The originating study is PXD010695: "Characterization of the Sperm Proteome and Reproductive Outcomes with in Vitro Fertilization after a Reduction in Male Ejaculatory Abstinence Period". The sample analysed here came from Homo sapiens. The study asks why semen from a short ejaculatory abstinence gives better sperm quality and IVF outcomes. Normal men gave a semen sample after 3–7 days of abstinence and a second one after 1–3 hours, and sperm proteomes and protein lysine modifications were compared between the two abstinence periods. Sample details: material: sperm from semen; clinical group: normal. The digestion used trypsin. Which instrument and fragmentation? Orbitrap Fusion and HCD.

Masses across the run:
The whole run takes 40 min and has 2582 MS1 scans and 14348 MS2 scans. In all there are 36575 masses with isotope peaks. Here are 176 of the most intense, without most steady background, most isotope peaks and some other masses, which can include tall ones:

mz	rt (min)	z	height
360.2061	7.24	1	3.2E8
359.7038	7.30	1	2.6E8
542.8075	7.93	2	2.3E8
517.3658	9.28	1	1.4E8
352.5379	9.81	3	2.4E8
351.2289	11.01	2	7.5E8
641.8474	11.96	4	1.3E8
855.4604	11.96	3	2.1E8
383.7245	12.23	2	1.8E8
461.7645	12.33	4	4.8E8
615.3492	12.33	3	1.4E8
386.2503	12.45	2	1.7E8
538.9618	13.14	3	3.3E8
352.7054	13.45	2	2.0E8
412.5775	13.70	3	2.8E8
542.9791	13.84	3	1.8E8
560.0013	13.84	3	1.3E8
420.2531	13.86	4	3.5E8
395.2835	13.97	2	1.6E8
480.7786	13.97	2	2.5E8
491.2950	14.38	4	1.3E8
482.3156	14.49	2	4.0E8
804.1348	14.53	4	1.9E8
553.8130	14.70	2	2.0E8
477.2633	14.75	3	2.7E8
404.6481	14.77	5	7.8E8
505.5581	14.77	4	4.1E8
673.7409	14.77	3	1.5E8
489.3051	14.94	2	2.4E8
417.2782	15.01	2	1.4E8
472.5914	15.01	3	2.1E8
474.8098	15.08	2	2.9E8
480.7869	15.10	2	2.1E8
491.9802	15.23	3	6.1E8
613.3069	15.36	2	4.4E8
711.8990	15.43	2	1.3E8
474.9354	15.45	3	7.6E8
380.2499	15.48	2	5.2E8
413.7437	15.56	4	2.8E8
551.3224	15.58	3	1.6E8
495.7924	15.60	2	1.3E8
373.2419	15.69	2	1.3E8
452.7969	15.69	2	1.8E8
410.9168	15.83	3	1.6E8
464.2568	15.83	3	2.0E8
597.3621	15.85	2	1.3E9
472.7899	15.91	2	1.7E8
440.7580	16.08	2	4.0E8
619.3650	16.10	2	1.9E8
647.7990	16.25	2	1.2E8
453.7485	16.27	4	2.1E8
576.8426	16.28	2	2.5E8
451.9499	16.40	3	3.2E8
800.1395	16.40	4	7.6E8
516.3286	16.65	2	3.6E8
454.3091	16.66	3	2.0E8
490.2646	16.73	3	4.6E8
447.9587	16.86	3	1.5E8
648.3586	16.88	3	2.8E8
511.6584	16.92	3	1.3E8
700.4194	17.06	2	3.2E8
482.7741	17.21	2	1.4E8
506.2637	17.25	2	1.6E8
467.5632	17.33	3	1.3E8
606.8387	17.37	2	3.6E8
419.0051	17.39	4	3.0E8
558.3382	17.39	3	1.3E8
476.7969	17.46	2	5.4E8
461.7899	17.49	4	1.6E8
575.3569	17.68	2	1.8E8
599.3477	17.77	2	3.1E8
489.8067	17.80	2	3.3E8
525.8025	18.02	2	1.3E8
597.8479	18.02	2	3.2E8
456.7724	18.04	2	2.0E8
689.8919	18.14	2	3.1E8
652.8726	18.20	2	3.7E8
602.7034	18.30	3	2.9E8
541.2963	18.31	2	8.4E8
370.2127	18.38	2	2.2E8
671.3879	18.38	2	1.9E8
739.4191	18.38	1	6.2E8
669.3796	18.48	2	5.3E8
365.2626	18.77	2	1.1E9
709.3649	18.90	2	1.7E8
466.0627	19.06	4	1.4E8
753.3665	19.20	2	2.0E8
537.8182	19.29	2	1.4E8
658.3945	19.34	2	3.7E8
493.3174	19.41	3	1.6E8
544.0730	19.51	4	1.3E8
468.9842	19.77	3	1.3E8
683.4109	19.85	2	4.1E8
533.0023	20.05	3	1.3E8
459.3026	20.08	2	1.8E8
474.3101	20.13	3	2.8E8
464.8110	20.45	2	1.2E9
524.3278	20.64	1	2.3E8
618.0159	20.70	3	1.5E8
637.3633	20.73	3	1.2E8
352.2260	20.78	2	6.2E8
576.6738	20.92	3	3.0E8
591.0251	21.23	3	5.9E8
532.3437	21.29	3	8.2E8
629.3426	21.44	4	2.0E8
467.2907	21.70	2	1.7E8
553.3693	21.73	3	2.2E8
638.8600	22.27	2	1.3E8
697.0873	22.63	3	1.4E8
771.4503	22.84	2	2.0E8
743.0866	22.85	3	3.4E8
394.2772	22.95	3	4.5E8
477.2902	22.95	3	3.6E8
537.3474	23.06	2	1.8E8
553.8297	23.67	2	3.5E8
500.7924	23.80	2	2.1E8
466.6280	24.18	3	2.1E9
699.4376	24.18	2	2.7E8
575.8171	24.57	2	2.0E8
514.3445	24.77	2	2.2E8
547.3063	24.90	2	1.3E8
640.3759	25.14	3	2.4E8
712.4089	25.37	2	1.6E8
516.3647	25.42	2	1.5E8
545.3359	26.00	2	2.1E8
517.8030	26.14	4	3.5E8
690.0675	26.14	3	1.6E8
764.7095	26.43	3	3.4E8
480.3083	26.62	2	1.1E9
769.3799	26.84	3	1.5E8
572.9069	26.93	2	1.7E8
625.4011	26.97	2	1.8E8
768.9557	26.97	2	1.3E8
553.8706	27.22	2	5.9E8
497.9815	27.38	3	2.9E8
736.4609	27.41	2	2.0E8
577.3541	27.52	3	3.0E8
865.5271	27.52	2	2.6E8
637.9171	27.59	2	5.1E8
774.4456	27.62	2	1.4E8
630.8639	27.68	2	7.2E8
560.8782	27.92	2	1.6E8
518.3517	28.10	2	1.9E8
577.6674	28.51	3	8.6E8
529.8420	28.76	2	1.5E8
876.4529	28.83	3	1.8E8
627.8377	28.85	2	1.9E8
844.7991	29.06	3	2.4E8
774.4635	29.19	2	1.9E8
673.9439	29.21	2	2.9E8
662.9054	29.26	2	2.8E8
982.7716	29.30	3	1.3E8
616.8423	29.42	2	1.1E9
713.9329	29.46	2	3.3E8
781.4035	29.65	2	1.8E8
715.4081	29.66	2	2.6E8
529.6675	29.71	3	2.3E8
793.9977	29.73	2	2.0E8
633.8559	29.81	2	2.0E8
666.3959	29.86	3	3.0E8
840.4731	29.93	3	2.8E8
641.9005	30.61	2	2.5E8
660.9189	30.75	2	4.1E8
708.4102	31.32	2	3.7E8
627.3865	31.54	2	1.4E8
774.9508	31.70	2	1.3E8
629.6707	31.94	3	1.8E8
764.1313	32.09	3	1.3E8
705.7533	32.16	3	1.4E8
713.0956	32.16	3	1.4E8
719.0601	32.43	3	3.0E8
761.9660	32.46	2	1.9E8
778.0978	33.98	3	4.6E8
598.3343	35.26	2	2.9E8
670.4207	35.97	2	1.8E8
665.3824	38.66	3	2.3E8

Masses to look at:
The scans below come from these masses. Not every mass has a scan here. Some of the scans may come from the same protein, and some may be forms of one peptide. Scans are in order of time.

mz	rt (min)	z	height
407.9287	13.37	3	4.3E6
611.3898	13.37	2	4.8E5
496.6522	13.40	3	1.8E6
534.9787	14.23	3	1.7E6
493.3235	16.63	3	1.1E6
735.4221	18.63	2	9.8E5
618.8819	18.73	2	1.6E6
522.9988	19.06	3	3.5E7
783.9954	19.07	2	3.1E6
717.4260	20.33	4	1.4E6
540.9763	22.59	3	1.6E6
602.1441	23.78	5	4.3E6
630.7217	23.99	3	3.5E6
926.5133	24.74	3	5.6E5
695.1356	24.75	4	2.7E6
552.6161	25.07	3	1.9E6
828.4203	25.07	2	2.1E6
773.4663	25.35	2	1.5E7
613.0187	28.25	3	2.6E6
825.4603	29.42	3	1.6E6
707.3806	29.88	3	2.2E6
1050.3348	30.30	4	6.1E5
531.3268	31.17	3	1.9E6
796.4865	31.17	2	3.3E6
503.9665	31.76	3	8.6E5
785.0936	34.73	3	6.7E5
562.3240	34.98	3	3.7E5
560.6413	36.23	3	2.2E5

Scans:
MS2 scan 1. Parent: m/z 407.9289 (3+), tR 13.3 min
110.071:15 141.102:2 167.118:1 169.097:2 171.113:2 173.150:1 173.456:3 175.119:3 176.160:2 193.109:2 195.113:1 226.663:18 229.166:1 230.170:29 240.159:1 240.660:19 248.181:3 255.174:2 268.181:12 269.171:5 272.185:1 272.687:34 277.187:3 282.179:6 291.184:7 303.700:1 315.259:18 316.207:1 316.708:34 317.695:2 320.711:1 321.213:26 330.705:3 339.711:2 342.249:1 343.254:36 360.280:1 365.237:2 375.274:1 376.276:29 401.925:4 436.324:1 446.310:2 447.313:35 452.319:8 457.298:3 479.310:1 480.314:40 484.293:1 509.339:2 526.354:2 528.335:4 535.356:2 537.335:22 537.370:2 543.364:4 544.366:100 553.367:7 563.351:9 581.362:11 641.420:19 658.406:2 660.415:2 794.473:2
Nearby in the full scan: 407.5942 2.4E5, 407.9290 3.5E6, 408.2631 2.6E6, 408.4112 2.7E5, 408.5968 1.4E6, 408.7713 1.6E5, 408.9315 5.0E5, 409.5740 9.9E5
Fragment matches: 376.276 [y1 +K(+229.16)], 447.313 [y2 +A], 544.366 [y3 +P], 272.687 [y3(2+)], 641.420 [y4 +P], 321.213 [y4(2+)], 343.254 [b1 +(+229.16)-I], 480.314 [b2 +H], 240.660 [b2(2+)], 581.362 [b3 +T], 291.184 [b3(2+)], 339.711 [b4(2+) +P], 526.354 [y3-H2O], 563.351 [b3-H2O], 282.179 [b3-H2O(2+)], 330.705 [b4-H2O(2+)], 315.259 [a1], 452.319 [a2], 553.367 [a3], 401.925 [prec-H2O(3+)], 141.102 [PA-CO internal], 167.118 [PP-CO internal], 169.097 [PA internal], 195.113 [PP internal], 110.071 [imm H], 230.170 [cleaved tag]
Possible identities:
  (+229.16)-IHTPPAK(+229.16), probability 99%
Source protein: Actin-related protein 10 (ACTR10, Q9NZ32)

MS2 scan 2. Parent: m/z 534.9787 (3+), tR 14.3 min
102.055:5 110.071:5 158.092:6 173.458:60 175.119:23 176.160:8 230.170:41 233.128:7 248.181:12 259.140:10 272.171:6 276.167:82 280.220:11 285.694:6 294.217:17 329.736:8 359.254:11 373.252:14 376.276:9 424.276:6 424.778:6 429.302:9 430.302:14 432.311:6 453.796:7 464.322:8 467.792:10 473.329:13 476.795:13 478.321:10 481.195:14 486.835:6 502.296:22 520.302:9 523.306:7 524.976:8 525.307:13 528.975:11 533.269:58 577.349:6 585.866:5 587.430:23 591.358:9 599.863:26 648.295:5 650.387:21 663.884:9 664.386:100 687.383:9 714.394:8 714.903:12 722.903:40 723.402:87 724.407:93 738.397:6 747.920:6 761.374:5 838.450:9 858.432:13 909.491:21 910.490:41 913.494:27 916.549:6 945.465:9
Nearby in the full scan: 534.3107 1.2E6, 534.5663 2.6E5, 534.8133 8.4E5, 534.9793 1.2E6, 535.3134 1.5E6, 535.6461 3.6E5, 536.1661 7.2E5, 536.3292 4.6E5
Fragment matches: 175.119 [y1 +R], 276.167 [y2 +T], 533.269 [y4 +QE], 648.295 [y5 +D], 761.374 [y6 +L], 858.432 [y7 +P], 945.465 [y8 +S], 329.736 [b2(2+) +(+229.16)-AK(+229.16)], 373.252 [b3(2+) +S], 478.321 [b5(2+) +PL], 599.863 [b7(2+) +DQ], 664.386 [b8(2+) +E], 714.903 [b9(2+) +T], 158.092 [y1-NH3], 259.140 [y2-NH3], 528.975 [prec-H2O(3+)], 102.055 [imm E], 230.170 [cleaved tag]
Possible identities:
  (+229.16)-AK(+229.16)SPLDQETR, probability 95%
  (+229.16)-K(+229.16)ASPLDQETR, probability 5%
These differ by one swap of neighbours.
Source protein: Intraflagellar transport protein 140 homolog (IFT140, Q96RY7)

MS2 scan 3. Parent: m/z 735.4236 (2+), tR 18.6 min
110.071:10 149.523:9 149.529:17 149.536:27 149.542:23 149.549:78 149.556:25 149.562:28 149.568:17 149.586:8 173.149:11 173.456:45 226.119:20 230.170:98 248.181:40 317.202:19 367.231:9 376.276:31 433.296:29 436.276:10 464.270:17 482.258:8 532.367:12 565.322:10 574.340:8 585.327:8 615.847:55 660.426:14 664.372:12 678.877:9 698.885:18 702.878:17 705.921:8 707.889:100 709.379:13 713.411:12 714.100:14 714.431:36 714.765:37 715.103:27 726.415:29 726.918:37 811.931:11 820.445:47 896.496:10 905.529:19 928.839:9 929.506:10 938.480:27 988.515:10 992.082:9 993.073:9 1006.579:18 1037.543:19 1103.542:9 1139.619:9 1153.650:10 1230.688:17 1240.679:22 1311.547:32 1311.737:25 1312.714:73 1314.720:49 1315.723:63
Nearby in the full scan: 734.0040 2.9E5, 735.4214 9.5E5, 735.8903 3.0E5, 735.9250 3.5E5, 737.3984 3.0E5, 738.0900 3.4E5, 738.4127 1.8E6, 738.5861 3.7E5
Fragment matches: 376.276 [y1 +K(+229.16)], 433.296 [y2 +G], 532.367 [y3 +V], 660.426 [y4 +Q], 905.529 [y7 +GST], 1006.579 [y8 +T], 1153.650 [y9 +F], 317.202 [b1 +(+229.16)-S], 464.270 [b2 +F], 565.322 [b3 +T], 709.379 [b5 +GS], 938.480 [b7 +TQ], 1037.543 [b8 +V], 436.276 [a2], 726.415 [prec-H2O(2+)], 726.918 [prec-NH3(2+)], 230.170 [cleaved tag]
Possible identities:
  (+229.16)-SFTGSTQVGK(+229.16), probability 99%
Source protein: Alpha-aminoadipic semialdehyde dehydrogenase (ALDH7A1, P49419)

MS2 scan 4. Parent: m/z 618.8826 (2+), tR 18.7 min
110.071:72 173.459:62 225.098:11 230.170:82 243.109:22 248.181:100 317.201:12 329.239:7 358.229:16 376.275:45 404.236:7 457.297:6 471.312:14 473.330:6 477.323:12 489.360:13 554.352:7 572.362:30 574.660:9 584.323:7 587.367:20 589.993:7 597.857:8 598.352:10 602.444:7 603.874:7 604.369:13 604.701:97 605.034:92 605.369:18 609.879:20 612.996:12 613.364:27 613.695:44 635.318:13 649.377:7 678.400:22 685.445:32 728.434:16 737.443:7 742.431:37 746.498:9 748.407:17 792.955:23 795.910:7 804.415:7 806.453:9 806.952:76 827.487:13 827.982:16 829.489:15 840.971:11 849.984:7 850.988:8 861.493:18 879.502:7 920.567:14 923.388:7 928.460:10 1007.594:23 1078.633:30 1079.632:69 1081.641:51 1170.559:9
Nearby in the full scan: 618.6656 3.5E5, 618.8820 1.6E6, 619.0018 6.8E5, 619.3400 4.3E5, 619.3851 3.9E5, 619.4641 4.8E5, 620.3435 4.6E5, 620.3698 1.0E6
Fragment matches: 376.275 [y1 +K(+229.16)], 489.360 [y2 +L], 602.444 [y3 +L], 746.498 [y5 +GS], 920.567 [y7 +SS], 317.201 [b1 +(+229.16)-S], 404.236 [b2 +S], 635.318 [b5 +SGS], 748.407 [b6 +L], 861.493 [b7 +L], 609.879 [prec-H2O(2+)], 230.170 [cleaved tag]
Possible identities:
  (+229.16)-SSSGSLLK(+229.16), probability 90%
Source protein: Intraflagellar transport protein 140 homolog (IFT140, Q96RY7)

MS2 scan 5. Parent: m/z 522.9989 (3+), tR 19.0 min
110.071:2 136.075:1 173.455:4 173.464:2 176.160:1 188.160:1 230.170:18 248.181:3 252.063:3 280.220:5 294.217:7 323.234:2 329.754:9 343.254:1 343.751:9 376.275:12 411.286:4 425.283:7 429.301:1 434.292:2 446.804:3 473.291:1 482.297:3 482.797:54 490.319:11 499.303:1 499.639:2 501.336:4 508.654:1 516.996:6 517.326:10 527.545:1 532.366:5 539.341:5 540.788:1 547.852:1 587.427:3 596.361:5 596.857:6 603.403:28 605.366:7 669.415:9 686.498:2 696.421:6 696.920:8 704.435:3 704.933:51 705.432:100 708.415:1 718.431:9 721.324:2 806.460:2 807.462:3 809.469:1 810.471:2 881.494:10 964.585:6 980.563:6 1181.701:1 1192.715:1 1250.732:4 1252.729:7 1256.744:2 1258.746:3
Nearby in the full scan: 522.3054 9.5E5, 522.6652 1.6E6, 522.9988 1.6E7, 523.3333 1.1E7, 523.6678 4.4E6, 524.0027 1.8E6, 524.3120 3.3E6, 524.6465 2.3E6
Fragment matches: 376.275 [y1 +K(+229.16)], 490.319 [y2 +N], 603.403 [y3 +L], 718.431 [y4 +D], 881.494 [y5 +Y], 980.563 [y6 +V], 587.427 [b1 +(+229.16)-K(+229.16)], 294.217 [b1(2+)], 686.498 [b2 +V], 343.751 [b2(2+)], 425.283 [b3(2+) +Y], 964.585 [b4 +D], 482.797 [b4(2+)], 539.341 [b5(2+) +L], 596.361 [b6(2+) +N], 473.291 [y2-NH3], 516.996 [prec-H2O(3+)], 517.326 [prec-NH3(3+)], 136.075 [imm Y], 230.170 [cleaved tag], 596.857 [b6(2+) 13C]
Possible identities:
  (+229.16)-K(+229.16)VYDLNK(+229.16), probability 99%
Source protein: Ester hydrolase C11orf54 (C11orf54, Q9H0W9)

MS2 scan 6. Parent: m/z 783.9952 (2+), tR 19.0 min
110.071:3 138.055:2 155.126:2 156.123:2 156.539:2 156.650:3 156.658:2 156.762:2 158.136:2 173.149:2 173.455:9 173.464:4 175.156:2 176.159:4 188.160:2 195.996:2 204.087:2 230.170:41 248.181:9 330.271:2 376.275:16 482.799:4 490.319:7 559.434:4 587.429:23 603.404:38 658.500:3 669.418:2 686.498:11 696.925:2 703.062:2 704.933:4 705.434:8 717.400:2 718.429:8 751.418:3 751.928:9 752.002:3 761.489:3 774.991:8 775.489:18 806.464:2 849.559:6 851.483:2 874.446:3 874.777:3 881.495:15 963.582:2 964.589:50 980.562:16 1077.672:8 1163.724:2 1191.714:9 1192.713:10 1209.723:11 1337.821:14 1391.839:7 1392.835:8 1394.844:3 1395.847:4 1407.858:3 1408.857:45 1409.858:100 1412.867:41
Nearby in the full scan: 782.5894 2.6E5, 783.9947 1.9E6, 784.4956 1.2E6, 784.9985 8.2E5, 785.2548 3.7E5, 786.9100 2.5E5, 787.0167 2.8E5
Same neutral mass as scan 5, at another charge and at about the same time. Recurring here: that scan's b4, b4(2+), y1, y2, y3, y4, y5 and y6.
Fragment matches: 376.275 [y1 +K(+229.16)], 490.319 [y2 +N], 603.404 [y3 +L], 718.429 [y4 +D], 881.495 [y5 +Y], 980.562 [y6 +V], 587.429 [b1 +(+229.16)-K(+229.16)], 686.498 [b2 +V], 849.559 [b3 +Y], 964.589 [b4 +D], 482.799 [b4(2+)], 1077.672 [b5 +L], 1191.714 [b6 +N], 559.434 [a1], 658.500 [a2], 1163.724 [a6], 774.991 [prec-H2O(2+)], 775.489 [prec-NH3(2+)], 230.170 [cleaved tag], 1192.713 [b6 13C]
Possible identities:
  (+229.16)-K(+229.16)VYDLNK(+229.16), probability 99%
Source protein: Ester hydrolase C11orf54 (C11orf54, Q9H0W9)

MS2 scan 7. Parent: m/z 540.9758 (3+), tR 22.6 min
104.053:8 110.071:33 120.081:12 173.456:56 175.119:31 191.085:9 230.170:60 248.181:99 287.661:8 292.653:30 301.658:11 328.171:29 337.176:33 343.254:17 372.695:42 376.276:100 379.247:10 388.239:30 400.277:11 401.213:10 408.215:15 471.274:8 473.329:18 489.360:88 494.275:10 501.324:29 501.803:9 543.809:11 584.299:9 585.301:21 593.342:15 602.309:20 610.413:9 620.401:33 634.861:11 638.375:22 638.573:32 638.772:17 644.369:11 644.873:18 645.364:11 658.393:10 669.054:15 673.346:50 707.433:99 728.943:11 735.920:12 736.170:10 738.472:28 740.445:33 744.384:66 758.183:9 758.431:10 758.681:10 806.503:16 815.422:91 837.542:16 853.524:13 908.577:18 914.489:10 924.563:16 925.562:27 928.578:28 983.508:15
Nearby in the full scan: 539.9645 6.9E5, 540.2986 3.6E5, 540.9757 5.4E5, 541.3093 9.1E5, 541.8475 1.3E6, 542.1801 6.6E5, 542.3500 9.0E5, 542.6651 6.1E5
Fragment matches: 376.276 [y1 +K(+229.16)], 489.360 [y2 +L], 620.401 [y3 +M], 707.433 [y4 +S], 806.503 [y5 +V], 602.309 [b4], 673.346 [b5 +A], 744.384 [b6 +A], 815.422 [b7 +A], 914.489 [b8 +V], 584.299 [b4-H2O], 983.508 [b9-H2O], 104.053 [imm M], 230.170 [cleaved tag]
Possible identities:
  (+229.16)-GNNSAAAVSMLK(+229.16), probability 99%
Source protein: Proteasome subunit alpha type-4 (PSMA4, P25789)

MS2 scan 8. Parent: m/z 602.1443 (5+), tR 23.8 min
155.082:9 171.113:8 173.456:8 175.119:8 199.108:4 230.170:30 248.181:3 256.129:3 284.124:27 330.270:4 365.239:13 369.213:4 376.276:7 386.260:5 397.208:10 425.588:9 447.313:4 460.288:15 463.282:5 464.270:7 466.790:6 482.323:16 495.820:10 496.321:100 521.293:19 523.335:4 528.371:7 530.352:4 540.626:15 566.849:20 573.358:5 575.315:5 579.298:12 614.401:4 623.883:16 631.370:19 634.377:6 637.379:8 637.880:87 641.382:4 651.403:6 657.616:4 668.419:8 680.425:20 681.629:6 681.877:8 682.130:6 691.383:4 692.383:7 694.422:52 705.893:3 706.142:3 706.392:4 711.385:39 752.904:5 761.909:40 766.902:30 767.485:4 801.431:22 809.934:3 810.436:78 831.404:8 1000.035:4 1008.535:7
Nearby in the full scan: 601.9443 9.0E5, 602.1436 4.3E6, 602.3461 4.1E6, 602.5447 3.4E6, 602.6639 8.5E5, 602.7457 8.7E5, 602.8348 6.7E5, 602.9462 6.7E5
Fragment matches: 175.119 [y1 +R], 460.288 [y4 +TIA], 575.315 [y5 +D], 466.790 [y6(2+) +K(+229.16)], 523.335 [y7(2+) +L], 566.849 [y8(2+) +S], 631.370 [y9(2+) +E], 711.385 [y10(2+) +C(+57.02)], 761.909 [y11(2+) +T], 810.436 [y12(2+) +P], 540.626 [y12(3+)], 1008.535 [y16(2+)], 464.270 [b2 +(+229.16)-YA], 521.293 [b3 +G], 634.377 [b4 +L], 496.321 [b5(2+) +K(+229.16)], 573.358 [b7(2+) +PG], 637.880 [b8(2+) +E], 694.422 [b9(2+) +L], 752.904 [y11-H2O(2+)], 801.431 [y12-H2O(2+)], 365.239 [a1], 155.082 [PG internal], 171.113 [GL internal], 199.108 [PT internal], 284.124 [PGE internal], 397.208 [PGEL internal], 528.371 [GLK(+229.16) internal], 641.382 [K(+229.16)PGE internal], 230.170 [cleaved tag]
Possible identities:
  (+229.16)-YAGLK(+229.16)PGELPTC(+57.02)ESLK(+229.16)DTIAR, probability 99%
Source protein: Phosphoglycerate mutase 2 (PGAM2, P15259)

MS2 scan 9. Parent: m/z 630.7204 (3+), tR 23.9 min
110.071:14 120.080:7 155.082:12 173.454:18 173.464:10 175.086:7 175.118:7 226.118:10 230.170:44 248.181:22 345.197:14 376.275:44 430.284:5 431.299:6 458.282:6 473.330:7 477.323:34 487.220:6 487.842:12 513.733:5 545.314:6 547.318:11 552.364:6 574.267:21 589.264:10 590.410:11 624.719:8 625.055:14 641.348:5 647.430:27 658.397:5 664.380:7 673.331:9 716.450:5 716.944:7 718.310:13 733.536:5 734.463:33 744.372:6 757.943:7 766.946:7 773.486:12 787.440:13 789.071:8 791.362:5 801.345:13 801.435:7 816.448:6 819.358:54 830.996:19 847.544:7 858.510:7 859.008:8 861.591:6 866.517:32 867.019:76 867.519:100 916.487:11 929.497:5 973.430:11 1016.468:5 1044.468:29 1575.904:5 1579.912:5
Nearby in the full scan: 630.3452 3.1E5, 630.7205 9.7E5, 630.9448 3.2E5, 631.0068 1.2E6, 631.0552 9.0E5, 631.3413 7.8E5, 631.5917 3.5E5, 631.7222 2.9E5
Fragment matches: 376.275 [y1 +K(+229.16)], 733.536 [y2 +K(+229.16)], 861.591 [y3 +Q], 431.299 [y3(2+)], 487.842 [y4(2+) +I], 552.364 [y5(2+) +E], 716.944 [y8(2+) +SLE], 773.486 [y9(2+) +L], 345.197 [b1 +(+229.16)-D], 458.282 [b2 +L], 545.314 [b3 +S], 658.397 [b4 +L], 787.440 [b5 +E], 916.487 [b6 +E], 757.943 [b9(2+) +IQK(+229.16)], 430.284 [a2], 624.719 [prec-H2O(3+)], 625.055 [prec-NH3(3+)], 230.170 [cleaved tag]
Possible identities:
  (+229.16)-DLSLEEIQK(+229.16)K(+229.16), probability 99%
Source protein: Stathmin (STMN1, P16949) (or a close relative)

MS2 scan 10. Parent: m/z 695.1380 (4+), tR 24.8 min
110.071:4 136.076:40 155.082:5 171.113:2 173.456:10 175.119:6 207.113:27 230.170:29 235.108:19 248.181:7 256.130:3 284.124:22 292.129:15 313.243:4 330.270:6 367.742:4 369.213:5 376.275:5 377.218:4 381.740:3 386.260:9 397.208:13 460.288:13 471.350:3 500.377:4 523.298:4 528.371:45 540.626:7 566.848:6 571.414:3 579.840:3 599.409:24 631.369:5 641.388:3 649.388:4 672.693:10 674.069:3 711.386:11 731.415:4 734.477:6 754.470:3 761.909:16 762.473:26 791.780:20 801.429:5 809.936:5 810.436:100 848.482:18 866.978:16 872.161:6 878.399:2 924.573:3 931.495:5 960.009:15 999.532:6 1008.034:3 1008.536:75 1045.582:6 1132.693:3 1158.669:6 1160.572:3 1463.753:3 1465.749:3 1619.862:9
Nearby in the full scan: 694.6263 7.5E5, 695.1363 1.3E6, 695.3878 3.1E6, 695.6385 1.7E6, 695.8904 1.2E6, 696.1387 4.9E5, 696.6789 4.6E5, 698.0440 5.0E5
Relative to scan 8, this peptide measures about 229.16 Da lighter. Shared peaks include that scan's y4, y8(2+), y9(2+), y10(2+), y11(2+), y12(2+), y12(3+) and y16(2+). Moved by the same mass, divided by the ion's charge: that scan's b2 to 235.108, b3 to 292.129, b5(2+) to 381.740, b8(2+) to 523.298, b9(2+) to 579.840.
Fragment matches: 175.119 [y1 +R], 460.288 [y4 +TIA], 1132.693 [y8], 566.848 [y8(2+)], 631.369 [y9(2+) +E], 711.386 [y10(2+) +C(+57.02)], 761.909 [y11(2+) +T], 1619.862 [y12 +P], 810.436 [y12(2+)], 540.626 [y12(3+)], 866.978 [y13(2+) +L], 931.495 [y14(2+) +E], 960.009 [y15(2+) +G], 1008.536 [y16(2+) +P], 672.693 [y16(3+)], 791.780 [y17(3+) +K(+229.16)], 848.482 [y19(3+) +GL], 872.161 [y20(3+) +A], 235.108 [b2 +YA], 292.129 [b3 +G], 762.473 [b5 +LK(+229.16)], 381.740 [b5(2+)], 1045.582 [b8 +PGE], 523.298 [b8(2+)], 1158.669 [b9 +L], 579.840 [b9(2+)], 801.429 [y12-H2O(2+)], 999.532 [y16-H2O(2+)], 207.113 [a2], 734.477 [a5], 155.082 [PG internal], 171.113 [GL internal], 284.124 [PGE internal], 397.208 [PGEL internal], 471.350 [LK(+229.16) internal], 528.371 [GLK(+229.16) internal], 599.409 [AGLK(+229.16) internal], 136.076 [imm Y], 230.170 [cleaved tag]
Possible identities:
  YAGLK(+229.16)PGELPTC(+57.02)ESLK(+229.16)DTIAR, probability 99%
Source protein: Phosphoglycerate mutase 2 (PGAM2, P15259)

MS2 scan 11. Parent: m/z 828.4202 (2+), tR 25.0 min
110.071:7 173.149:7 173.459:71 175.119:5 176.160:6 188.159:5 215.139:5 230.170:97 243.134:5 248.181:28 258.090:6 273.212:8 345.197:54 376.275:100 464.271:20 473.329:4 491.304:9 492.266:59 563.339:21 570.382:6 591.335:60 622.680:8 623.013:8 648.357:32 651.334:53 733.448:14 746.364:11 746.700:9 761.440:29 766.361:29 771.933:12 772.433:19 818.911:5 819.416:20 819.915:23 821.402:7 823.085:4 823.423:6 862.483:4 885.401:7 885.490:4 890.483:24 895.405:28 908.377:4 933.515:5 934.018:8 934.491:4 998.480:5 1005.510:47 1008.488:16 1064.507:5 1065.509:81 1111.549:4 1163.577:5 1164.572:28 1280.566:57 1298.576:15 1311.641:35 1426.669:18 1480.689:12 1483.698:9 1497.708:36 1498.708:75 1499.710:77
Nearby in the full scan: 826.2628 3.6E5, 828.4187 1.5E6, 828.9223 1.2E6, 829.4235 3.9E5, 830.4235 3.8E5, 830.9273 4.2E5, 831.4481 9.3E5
Fragment matches: 376.275 [y1 +K(+229.16)], 491.304 [y2 +D], 651.334 [y3 +C(+57.02)], 766.361 [y4 +D], 895.405 [y5 +E], 1008.488 [y6 +L], 1065.509 [y7 +G], 1164.572 [y8 +V], 1311.641 [y9 +F], 345.197 [b1 +(+229.16)-D], 492.266 [b2 +F], 591.335 [b3 +V], 648.357 [b4 +G], 761.440 [b5 +L], 890.483 [b6 +E], 1005.510 [b7 +D], 1280.566 [b9 +C(+57.02)D], 464.271 [a2], 563.339 [a3], 733.448 [a5], 862.483 [a6], 819.416 [prec-H2O(2+)], 819.915 [prec-NH3(2+)], 215.139 [LE-CO internal], 243.134 [LE internal], 230.170 [cleaved tag]
Possible identities:
  (+229.16)-DFVGLEDC(+57.02)DK(+229.16), probability 99%
Source protein: Intraflagellar transport protein 140 homolog (IFT140, Q96RY7)

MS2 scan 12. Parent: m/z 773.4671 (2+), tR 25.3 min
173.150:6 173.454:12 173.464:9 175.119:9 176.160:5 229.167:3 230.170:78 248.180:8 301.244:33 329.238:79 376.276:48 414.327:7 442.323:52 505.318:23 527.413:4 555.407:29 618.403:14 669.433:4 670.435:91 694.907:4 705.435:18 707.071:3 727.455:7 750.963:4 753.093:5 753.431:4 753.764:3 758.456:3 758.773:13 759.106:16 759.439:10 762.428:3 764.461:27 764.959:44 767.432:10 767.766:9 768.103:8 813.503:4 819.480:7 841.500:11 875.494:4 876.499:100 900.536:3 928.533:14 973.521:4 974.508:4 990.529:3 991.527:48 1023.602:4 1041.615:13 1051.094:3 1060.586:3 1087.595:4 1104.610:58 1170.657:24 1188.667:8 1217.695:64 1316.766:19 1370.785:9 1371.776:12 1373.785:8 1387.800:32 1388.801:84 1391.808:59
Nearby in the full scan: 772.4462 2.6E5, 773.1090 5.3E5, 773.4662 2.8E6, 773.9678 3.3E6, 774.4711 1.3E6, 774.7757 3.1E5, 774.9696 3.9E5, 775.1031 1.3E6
Fragment matches: 376.276 [y1 +K(+229.16)], 505.318 [y2 +E], 618.403 [y3 +L], 705.435 [y4 +S], 819.480 [y5 +N], 876.499 [y6 +G], 991.527 [y7 +D], 1104.610 [y8 +L], 1217.695 [y9 +I], 329.238 [b1 +(+229.16)-V], 442.323 [b2 +I], 555.407 [b3 +L], 670.435 [b4 +D], 727.455 [b5 +G], 841.500 [b6 +N], 928.533 [b7 +S], 1041.615 [b8 +L], 1170.657 [b9 +E], 973.521 [y7-H2O], 974.508 [y7-NH3], 1023.602 [b8-H2O], 301.244 [a1], 414.327 [a2], 527.413 [a3], 813.503 [a6], 900.536 [a7], 764.461 [prec-H2O(2+)], 764.959 [prec-NH3(2+)], 230.170 [cleaved tag]
Possible identities:
  (+229.16)-VILDGNSLEK(+229.16), probability 99%
Source protein: Prostaglandin reductase 2 (PTGR2, Q8N8N7)

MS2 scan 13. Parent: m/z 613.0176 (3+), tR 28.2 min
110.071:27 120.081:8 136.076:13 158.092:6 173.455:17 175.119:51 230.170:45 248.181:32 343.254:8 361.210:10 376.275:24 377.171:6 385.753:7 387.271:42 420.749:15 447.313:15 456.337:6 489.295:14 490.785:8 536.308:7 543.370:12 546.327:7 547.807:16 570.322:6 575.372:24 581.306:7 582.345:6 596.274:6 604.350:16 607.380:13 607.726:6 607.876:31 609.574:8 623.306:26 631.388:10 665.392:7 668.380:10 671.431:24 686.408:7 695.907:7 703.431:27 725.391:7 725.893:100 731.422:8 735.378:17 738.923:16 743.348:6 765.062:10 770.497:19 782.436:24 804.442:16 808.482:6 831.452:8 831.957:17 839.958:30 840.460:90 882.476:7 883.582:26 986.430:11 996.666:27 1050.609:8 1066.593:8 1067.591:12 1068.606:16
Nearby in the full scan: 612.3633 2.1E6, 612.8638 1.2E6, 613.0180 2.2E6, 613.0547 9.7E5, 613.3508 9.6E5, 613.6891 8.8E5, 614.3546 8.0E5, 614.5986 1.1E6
Fragment matches: 175.119 [y1 +R], 387.271 [y3 +LV], 607.876 [y8(2+)], 665.392 [y9(2+) +D], 738.923 [y10(2+) +F], 361.210 [b1 +(+229.16)-M], 623.306 [b3 +FD], 490.785 [b4(2+) +K(+229.16)], 547.807 [b5(2+) +N], 604.350 [b6(2+) +L], 668.380 [b7(2+) +Q], 725.893 [b8(2+) +D], 782.436 [b9(2+) +L], 158.092 [y1-NH3], 840.460 [y7-NH3], 120.081 [imm F], 230.170 [cleaved tag]
Possible identities:
  (+229.16)-MFDK(+229.16)NLQDLVR, probability 99%
Source protein: AP-3 complex subunit delta-1 (AP3D1, O14617)

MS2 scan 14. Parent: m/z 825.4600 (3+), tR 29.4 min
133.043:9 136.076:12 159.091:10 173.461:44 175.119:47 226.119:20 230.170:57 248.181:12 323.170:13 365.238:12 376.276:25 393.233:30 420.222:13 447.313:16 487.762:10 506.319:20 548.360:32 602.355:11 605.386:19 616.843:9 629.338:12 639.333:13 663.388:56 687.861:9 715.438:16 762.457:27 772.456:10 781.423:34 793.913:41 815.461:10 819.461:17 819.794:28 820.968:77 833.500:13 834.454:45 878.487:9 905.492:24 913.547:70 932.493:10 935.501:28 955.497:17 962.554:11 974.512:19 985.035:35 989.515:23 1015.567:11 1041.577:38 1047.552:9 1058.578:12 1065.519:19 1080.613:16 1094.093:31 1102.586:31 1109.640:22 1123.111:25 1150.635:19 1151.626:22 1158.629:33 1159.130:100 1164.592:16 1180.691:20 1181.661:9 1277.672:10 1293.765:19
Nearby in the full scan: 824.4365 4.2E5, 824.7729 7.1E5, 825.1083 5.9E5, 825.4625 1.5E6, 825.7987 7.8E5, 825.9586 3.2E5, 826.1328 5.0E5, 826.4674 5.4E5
Fragment matches: 175.119 [y1 +R], 913.547 [y9], 820.968 [y16(2+)], 878.487 [y17(2+) +D], 935.501 [y18(2+) +N], 985.035 [y19(2+) +V], 1041.577 [y20(2+) +L], 393.233 [b1 +(+229.16)-Y], 506.319 [b2 +L], 605.386 [b3 +V], 834.454 [b5 +ND], 905.492 [b6 +A], 1065.519 [b7 +C(+57.02)], 1164.592 [b8 +V], 1277.672 [b9 +L], 781.423 [b12(2+) +AGR], 1058.578 [b18(2+)], 1094.093 [b19(2+) +A], 1150.635 [b20(2+) +L], 1109.640 [y11-NH3], 1293.765 [y13-NH3], 365.238 [a1], 819.461 [prec-H2O(3+)], 819.794 [prec-NH3(3+)], 133.043 [imm C(cam)], 136.076 [imm Y], 230.170 [cleaved tag]
Possible identities:
  (+229.16)-YLVNDAC(+57.02)VLAGRPLVSASALR, probability 99%
Source protein: Adenylyltransferase and sulfurtransferase MOCS3 (MOCS3, O95396)

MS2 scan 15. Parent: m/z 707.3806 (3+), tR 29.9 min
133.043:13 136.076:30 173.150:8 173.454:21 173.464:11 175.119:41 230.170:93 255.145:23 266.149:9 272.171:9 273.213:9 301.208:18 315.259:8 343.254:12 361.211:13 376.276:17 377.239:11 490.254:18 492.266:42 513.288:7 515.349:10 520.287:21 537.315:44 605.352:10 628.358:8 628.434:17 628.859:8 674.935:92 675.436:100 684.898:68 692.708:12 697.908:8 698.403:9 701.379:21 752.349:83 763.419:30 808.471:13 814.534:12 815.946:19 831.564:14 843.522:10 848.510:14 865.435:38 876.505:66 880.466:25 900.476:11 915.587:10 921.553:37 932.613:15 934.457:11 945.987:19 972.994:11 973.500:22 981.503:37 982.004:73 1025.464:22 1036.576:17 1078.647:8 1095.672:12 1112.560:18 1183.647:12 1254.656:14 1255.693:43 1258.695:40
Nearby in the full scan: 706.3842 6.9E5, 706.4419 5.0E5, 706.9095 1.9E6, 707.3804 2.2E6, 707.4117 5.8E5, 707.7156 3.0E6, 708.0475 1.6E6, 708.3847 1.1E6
Fragment matches: 175.119 [y1 +R], 831.564 [y5], 932.613 [y6 +T], 1095.672 [y7 +Y], 628.358 [y8(2+) +C(+57.02)], 684.898 [y9(2+) +I], 815.946 [y11(2+) +FD], 880.466 [y12(2+) +E], 361.211 [b1 +(+229.16)-M], 490.254 [b2 +E], 752.349 [b4 +FD], 865.435 [b5 +I], 1025.464 [b6 +C(+57.02)], 515.349 [y2-NH3], 628.434 [y3-NH3], 814.534 [y5-NH3], 915.587 [y6-NH3], 1078.647 [y7-NH3], 701.379 [prec-H2O(3+)], 133.043 [imm C(cam)], 136.076 [imm Y], 230.170 [cleaved tag], 628.859 [y8(2+) 13C]
Possible identities:
  (+229.16)-MEFDIC(+57.02)YTSVLK(+229.16)R, probability 99%
Source protein: Phosphoglycerate mutase 2 (PGAM2, P15259)
Probably co-isolated: (+229.16)-FDLTGIPPAPR (2+), giving 272.171 [y2], 492.266 [b2], 537.315 [y5], 605.352 [b3], 763.419 [b5], 808.471 [y8], 876.505 [b6], 921.553 [y9], 1036.576 [y10]

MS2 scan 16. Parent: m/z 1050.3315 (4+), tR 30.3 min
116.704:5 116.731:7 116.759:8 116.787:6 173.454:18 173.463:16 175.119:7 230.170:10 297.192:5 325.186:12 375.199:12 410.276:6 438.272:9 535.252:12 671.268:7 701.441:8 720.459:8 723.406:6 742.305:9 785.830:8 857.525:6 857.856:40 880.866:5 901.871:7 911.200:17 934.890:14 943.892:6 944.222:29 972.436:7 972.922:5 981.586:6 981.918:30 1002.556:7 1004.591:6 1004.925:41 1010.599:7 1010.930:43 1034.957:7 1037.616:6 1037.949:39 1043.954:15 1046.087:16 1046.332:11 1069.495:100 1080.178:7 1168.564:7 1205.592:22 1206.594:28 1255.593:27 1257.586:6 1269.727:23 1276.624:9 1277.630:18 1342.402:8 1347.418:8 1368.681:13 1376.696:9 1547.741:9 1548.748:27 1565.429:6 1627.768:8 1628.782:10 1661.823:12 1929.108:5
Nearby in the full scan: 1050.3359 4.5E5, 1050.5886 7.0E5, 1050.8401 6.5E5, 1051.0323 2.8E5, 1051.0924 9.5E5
Fragment matches: 175.119 [y1 +R], 375.199 [y3 +AE], 972.436 [y8], 1069.495 [y9 +P], 535.252 [y9(2+)], 1168.564 [y10 +V], 1255.593 [y11 +S], 1368.681 [y12 +I], 1627.768 [y14 +C(+57.02)V], 1080.178 [b11(2+)], 720.459 [b11(3+)], 785.830 [b13(3+) +PV], 857.856 [b15(3+) +TD], 911.200 [b16(3+) +C(+57.02)], 944.222 [b17(3+) +V], 981.918 [b18(3+) +I], 1010.930 [b19(3+) +S], 1565.429 [b20(2+) +V], 1043.954 [b20(3+)], 1046.087 [prec-NH3(4+)], 230.170 [cleaved tag], 1046.332 [prec-NH3(4+) 13C], 1628.782 [y14 13C]
Possible identities:
  (+229.16)-LK(+229.16)ETAENSLK(+229.16)K(+229.16)PVTDC(+57.02)VISVPSFFTDAER, probability 90%
Source protein: Heat shock protein 105 kDa (HSPH1, Q92598)

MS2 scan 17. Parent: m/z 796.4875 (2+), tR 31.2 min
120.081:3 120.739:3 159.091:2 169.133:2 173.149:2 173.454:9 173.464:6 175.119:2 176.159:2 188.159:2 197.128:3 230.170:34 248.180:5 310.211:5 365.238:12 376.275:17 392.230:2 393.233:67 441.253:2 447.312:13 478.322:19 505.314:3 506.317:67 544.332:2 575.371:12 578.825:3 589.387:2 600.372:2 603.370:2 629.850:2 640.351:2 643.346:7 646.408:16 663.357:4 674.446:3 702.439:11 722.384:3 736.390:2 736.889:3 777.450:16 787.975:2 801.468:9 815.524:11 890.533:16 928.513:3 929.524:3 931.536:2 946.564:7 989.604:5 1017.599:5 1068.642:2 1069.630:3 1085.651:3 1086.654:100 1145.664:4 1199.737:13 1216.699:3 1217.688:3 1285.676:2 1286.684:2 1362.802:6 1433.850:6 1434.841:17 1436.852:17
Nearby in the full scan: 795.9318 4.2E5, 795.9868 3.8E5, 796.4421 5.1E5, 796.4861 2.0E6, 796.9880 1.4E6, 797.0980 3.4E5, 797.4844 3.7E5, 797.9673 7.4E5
Fragment matches: 376.275 [y1 +K(+229.16)], 447.312 [y2 +A], 575.371 [y3 +Q], 646.408 [y4 +A], 777.450 [y5 +M], 890.533 [y6 +L], 989.604 [y7 +V], 1086.654 [y8 +P], 1199.737 [y9 +I], 600.372 [y9(2+)], 393.233 [b1 +(+229.16)-Y], 506.317 [b2 +I], 603.370 [b3 +P], 702.439 [b4 +V], 815.524 [b5 +L], 946.564 [b6 +M], 1017.599 [b7 +A], 1145.664 [b8 +Q], 1216.699 [b9 +A], 1069.630 [y8-NH3], 365.238 [a1], 478.322 [a2], 674.446 [a4], 787.975 [prec-NH3(2+)], 169.133 [PV-CO internal], 197.128 [PV internal], 310.211 [IPV internal], 441.253 [PVLM internal], 640.351 [PVLMAQ internal], 230.170 [cleaved tag]
Possible identities:
  (+229.16)-YIPVLMAQAK(+229.16), probability 99%
Source protein: Intraflagellar transport protein 70A (IFT70A, Q86WT1) (or a close relative)

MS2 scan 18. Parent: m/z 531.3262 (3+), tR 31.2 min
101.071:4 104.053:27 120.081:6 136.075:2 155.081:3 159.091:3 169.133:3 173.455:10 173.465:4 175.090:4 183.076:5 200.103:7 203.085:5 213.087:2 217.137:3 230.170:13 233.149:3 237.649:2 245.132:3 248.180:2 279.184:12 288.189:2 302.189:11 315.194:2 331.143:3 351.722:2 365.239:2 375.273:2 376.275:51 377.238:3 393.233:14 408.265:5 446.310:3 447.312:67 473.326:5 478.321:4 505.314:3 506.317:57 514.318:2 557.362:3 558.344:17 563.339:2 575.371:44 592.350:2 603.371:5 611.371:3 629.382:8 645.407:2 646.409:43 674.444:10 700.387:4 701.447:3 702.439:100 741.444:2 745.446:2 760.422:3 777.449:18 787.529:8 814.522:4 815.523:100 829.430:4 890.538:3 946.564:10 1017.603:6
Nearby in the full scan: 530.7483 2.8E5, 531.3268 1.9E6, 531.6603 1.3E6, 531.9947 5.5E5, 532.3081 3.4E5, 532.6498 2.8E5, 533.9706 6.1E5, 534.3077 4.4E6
Same neutral mass as scan 17, in a different charge state and at about the same time. Recurring here: that scan's b6, b7, y1, y2, y3, y4, y5 and y6.
Fragment matches: 376.275 [y1 +K(+229.16)], 447.312 [y2 +A], 575.371 [y3 +Q], 288.189 [y3(2+)], 646.409 [y4 +A], 777.449 [y5 +M], 890.538 [y6 +L], 393.233 [b1 +(+229.16)-Y], 506.317 [b2 +I], 603.371 [b3 +P], 702.439 [b4 +V], 815.523 [b5 +L], 946.564 [b6 +M], 1017.603 [b7 +A], 557.362 [y3-H2O], 558.344 [y3-NH3], 629.382 [y4-NH3], 315.194 [y4-NH3(2+)], 760.422 [y5-NH3], 365.239 [a1], 478.321 [a2], 674.444 [a4], 787.529 [a5], 175.090 [MA-CO internal], 200.103 [AQ internal], 203.085 [MA internal], 217.137 [LM-CO internal], 245.132 [LM internal], 331.143 [MAQ internal], 101.071 [imm Q], 104.053 [imm M], 136.075 [imm Y], 230.170 [cleaved tag]
Possible identities:
  (+229.16)-YIPVLMAQAK(+229.16), probability 99%
Source protein: Intraflagellar transport protein 70A (IFT70A, Q86WT1) (or a close relative)

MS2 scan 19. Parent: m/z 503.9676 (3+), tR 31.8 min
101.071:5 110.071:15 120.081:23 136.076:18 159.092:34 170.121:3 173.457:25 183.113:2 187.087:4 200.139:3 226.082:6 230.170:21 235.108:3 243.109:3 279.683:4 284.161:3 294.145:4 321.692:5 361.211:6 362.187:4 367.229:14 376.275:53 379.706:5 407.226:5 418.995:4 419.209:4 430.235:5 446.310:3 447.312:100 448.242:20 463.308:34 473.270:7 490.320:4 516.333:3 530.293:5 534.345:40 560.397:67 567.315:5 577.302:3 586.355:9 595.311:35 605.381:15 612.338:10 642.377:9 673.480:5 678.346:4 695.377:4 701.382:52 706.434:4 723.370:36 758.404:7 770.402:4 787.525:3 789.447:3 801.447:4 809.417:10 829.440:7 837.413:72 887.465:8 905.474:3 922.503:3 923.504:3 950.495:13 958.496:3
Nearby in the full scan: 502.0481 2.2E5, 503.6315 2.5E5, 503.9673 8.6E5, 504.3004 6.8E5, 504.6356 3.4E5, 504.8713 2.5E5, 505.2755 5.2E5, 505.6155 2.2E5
Fragment matches: 376.275 [y1 +K(+229.16)], 447.312 [y2 +A], 560.397 [y3 +L], 673.480 [y4 +L], 787.525 [y5 +N], 361.211 [b1 +(+229.16)-M], 448.242 [b2 +S], 595.311 [b3 +F], 723.370 [b4 +Q], 837.413 [b5 +N], 950.495 [b6 +L], 430.235 [b2-H2O], 577.302 [b3-H2O], 567.315 [a3], 695.377 [a4], 809.417 [a5], 922.503 [a6], 235.108 [SF internal], 243.109 [QN internal], 101.071 [imm Q], 120.081 [imm F], 230.170 [cleaved tag], 923.504 [a6 13C]
Possible identities:
  (+229.16)-MSFQNLLAK(+229.16), probability 99%
Source protein: AP-3 complex subunit delta-1 (AP3D1, O14617)

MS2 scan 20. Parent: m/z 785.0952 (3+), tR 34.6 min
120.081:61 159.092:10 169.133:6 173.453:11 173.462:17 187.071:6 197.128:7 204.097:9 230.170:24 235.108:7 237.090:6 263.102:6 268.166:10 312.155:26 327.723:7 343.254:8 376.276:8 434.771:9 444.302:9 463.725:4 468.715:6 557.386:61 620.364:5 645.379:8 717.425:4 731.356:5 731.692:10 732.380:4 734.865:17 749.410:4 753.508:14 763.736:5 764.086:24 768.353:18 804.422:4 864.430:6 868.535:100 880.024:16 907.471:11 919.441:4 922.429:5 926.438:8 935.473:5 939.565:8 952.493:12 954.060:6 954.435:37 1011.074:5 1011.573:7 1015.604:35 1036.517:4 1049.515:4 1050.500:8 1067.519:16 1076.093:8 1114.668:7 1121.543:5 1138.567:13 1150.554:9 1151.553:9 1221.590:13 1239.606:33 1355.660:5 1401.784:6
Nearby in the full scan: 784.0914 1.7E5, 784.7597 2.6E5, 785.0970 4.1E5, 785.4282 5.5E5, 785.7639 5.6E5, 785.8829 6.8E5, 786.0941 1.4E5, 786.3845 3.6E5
Fragment matches: 204.097 [y2 +NA], 952.493 [y6], 1067.519 [y7 +D], 1138.567 [y8 +A], 1239.606 [y9 +T], 343.254 [b1 +(+229.16)-I], 444.302 [b2 +T], 557.386 [b3 +L], 753.508 [b5 +PV], 868.535 [b6 +D], 1015.604 [b7 +F], 1114.668 [b8 +V], 1401.784 [b11 +TAD], 880.024 [b12(2+) +K(+229.16)], 1011.074 [b14(2+) +FD], 187.071 [y2-NH3], 935.473 [y6-NH3], 1049.515 [y7-H2O], 1050.500 [y7-NH3], 1221.590 [y9-H2O], 734.865 [y11-NH3(2+)], 169.133 [PV-CO internal], 197.128 [PV internal], 235.108 [DF-CO internal], 263.102 [DF internal], 312.155 [PVD internal], 620.364 [DK(+229.16)F internal], 645.379 [TADK(+229.16) internal], 120.081 [imm F], 230.170 [cleaved tag], 1011.573 [b14(2+) 13C]
Possible identities:
  (+229.16)-ITLPVDFVTADK(+229.16)FDENA, probability 99%
Source protein: Phosphoglycerate kinase 1 (PGK1, P00558)

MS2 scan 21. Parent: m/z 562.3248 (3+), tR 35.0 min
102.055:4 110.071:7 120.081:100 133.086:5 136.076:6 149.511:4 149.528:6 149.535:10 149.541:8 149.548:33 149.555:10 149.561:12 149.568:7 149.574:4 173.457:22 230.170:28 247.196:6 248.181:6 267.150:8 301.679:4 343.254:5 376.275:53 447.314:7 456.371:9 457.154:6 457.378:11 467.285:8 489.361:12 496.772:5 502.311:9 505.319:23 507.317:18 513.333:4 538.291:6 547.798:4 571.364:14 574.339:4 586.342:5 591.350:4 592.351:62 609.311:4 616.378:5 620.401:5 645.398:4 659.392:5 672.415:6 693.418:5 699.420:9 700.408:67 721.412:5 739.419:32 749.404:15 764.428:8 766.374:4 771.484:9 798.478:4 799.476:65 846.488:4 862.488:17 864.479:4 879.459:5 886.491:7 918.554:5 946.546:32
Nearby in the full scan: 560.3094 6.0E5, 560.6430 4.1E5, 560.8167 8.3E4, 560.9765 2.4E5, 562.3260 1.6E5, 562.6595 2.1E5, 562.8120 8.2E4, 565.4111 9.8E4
Fragment matches: 376.275 [y1 +K(+229.16)], 505.319 [y2 +E], 592.351 [y3 +S], 739.419 [y4 +F], 886.491 [y5 +F], 343.254 [b1 +(+229.16)-L], 571.364 [b3 +LD], 700.408 [b4 +E], 799.476 [b5 +V], 946.546 [b6 +F], 574.339 [y3-H2O], 721.412 [y4-H2O], 672.415 [a4], 771.484 [a5], 918.554 [a6], 102.055 [imm E], 120.081 [imm F], 230.170 [cleaved tag]
Possible identities:
  (+229.16)-LLDEVFFSEK(+229.16), probability 99%
Source protein: Proteasome subunit alpha type-4 (PSMA4, P25789)

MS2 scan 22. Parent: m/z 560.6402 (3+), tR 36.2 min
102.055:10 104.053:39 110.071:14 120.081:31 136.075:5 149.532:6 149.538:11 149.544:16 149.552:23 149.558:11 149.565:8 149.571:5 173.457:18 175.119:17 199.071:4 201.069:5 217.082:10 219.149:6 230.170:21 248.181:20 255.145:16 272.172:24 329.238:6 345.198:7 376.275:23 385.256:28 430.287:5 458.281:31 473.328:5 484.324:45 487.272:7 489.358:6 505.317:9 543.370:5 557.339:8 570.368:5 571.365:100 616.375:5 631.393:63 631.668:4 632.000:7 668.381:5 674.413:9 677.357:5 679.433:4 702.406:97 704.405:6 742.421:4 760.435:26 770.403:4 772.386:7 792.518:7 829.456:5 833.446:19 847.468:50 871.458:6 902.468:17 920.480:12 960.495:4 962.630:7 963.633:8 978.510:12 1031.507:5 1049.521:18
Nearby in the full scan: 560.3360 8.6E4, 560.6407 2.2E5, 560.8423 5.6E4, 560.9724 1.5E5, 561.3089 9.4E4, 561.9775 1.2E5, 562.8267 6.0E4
Fragment matches: 175.119 [y1 +R], 272.172 [y2 +P], 385.256 [y3 +L], 484.324 [y4 +V], 631.393 [y5 +F], 760.435 [y6 +E], 847.468 [y7 +S], 978.510 [y8 +M], 345.198 [b1 +(+229.16)-D], 458.281 [b2 +L], 571.365 [b3 +L], 702.406 [b4 +M], 833.446 [b5 +M], 920.480 [b6 +S], 1049.521 [b7 +E], 255.145 [y2-NH3], 742.421 [y6-H2O], 829.456 [y7-H2O], 960.495 [y8-H2O], 902.468 [b6-H2O], 1031.507 [b7-H2O], 430.287 [a2], 543.370 [a3], 674.413 [a4], 199.071 [SE-H2O internal], 217.082 [SE internal], 102.055 [imm E], 104.053 [imm M], 120.081 [imm F], 230.170 [cleaved tag]
Possible identities:
  (+229.16)-DLLMMSEFVLPR, probability 99%
Source protein: E3 ubiquitin-protein ligase UBR3 (UBR3, Q6ZT12)

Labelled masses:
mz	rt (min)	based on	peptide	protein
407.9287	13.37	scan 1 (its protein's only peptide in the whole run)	(+229.16)-IHTPPAK(+229.16)	ACTR10 (rests on one peptide)
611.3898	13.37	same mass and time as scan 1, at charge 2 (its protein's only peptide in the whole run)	(+229.16)-IHTPPAK(+229.16)	ACTR10 (rests on one peptide)
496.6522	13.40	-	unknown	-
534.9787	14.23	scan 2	(+229.16)-AK(+229.16)SPLDQETR	IFT140
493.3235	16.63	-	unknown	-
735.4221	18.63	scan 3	(+229.16)-SFTGSTQVGK(+229.16)	ALDH7A1
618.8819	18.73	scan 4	(+229.16)-SSSGSLLK(+229.16)	IFT140
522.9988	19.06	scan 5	(+229.16)-K(+229.16)VYDLNK(+229.16)	C11orf54
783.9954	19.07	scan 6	(+229.16)-K(+229.16)VYDLNK(+229.16)	C11orf54
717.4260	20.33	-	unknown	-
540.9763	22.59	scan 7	(+229.16)-GNNSAAAVSMLK(+229.16)	PSMA4
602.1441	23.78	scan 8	(+229.16)-YAGLK(+229.16)PGELPTC(+57.02)ESLK(+229.16)DTIAR	PGAM2
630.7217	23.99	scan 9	(+229.16)-DLSLEEIQK(+229.16)K(+229.16)	STMN1 (or a close relative)
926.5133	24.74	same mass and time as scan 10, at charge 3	YAGLK(+229.16)PGELPTC(+57.02)ESLK(+229.16)DTIAR	PGAM2
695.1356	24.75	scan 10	YAGLK(+229.16)PGELPTC(+57.02)ESLK(+229.16)DTIAR	PGAM2
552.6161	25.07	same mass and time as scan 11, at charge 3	(+229.16)-DFVGLEDC(+57.02)DK(+229.16)	IFT140
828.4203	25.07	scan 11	(+229.16)-DFVGLEDC(+57.02)DK(+229.16)	IFT140
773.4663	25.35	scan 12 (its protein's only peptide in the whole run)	(+229.16)-VILDGNSLEK(+229.16)	PTGR2 (rests on one peptide)
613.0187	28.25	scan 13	(+229.16)-MFDK(+229.16)NLQDLVR	AP3D1
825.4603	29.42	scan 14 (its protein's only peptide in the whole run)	(+229.16)-YLVNDAC(+57.02)VLAGRPLVSASALR	MOCS3 (rests on one peptide)
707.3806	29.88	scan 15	(+229.16)-MEFDIC(+57.02)YTSVLK(+229.16)R	PGAM2
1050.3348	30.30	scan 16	(+229.16)-LK(+229.16)ETAENSLK(+229.16)K(+229.16)PVTDC(+57.02)VISVPSFFTDAER	HSPH1
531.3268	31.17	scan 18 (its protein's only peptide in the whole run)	(+229.16)-YIPVLMAQAK(+229.16)	IFT70A (or a close relative) (rests on one peptide)
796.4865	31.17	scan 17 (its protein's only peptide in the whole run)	(+229.16)-YIPVLMAQAK(+229.16)	IFT70A (or a close relative) (rests on one peptide)
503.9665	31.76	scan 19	(+229.16)-MSFQNLLAK(+229.16)	AP3D1
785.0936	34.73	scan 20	(+229.16)-ITLPVDFVTADK(+229.16)FDENA	PGK1
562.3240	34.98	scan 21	(+229.16)-LLDEVFFSEK(+229.16)	PSMA4
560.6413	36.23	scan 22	(+229.16)-DLLMMSEFVLPR	UBR3

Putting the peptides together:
- Scans 2, 4 and 11: 3 peptides of Intraflagellar transport protein 140 homolog (IFT140, Q96RY7). These scans cover residues 189-196, 761-770 and 1319-1328 of its 1462 residues.
- Scans 7 and 21: 2 peptides of Proteasome subunit alpha type-4 (PSMA4, P25789). These scans cover residues 55-64 and 165-176 of its 261 residues.
- Scans 8, 10 and 15: 2 peptides of Phosphoglycerate mutase 2 (PGAM2, P15259). These scans cover residues 50-62 and 142-162 of its 253 residues.
- Scans 13 and 19: 2 peptides of AP-3 complex subunit delta-1 (AP3D1, O14617). These scans cover residues 13-23 and 1079-1087 of its 1153 residues.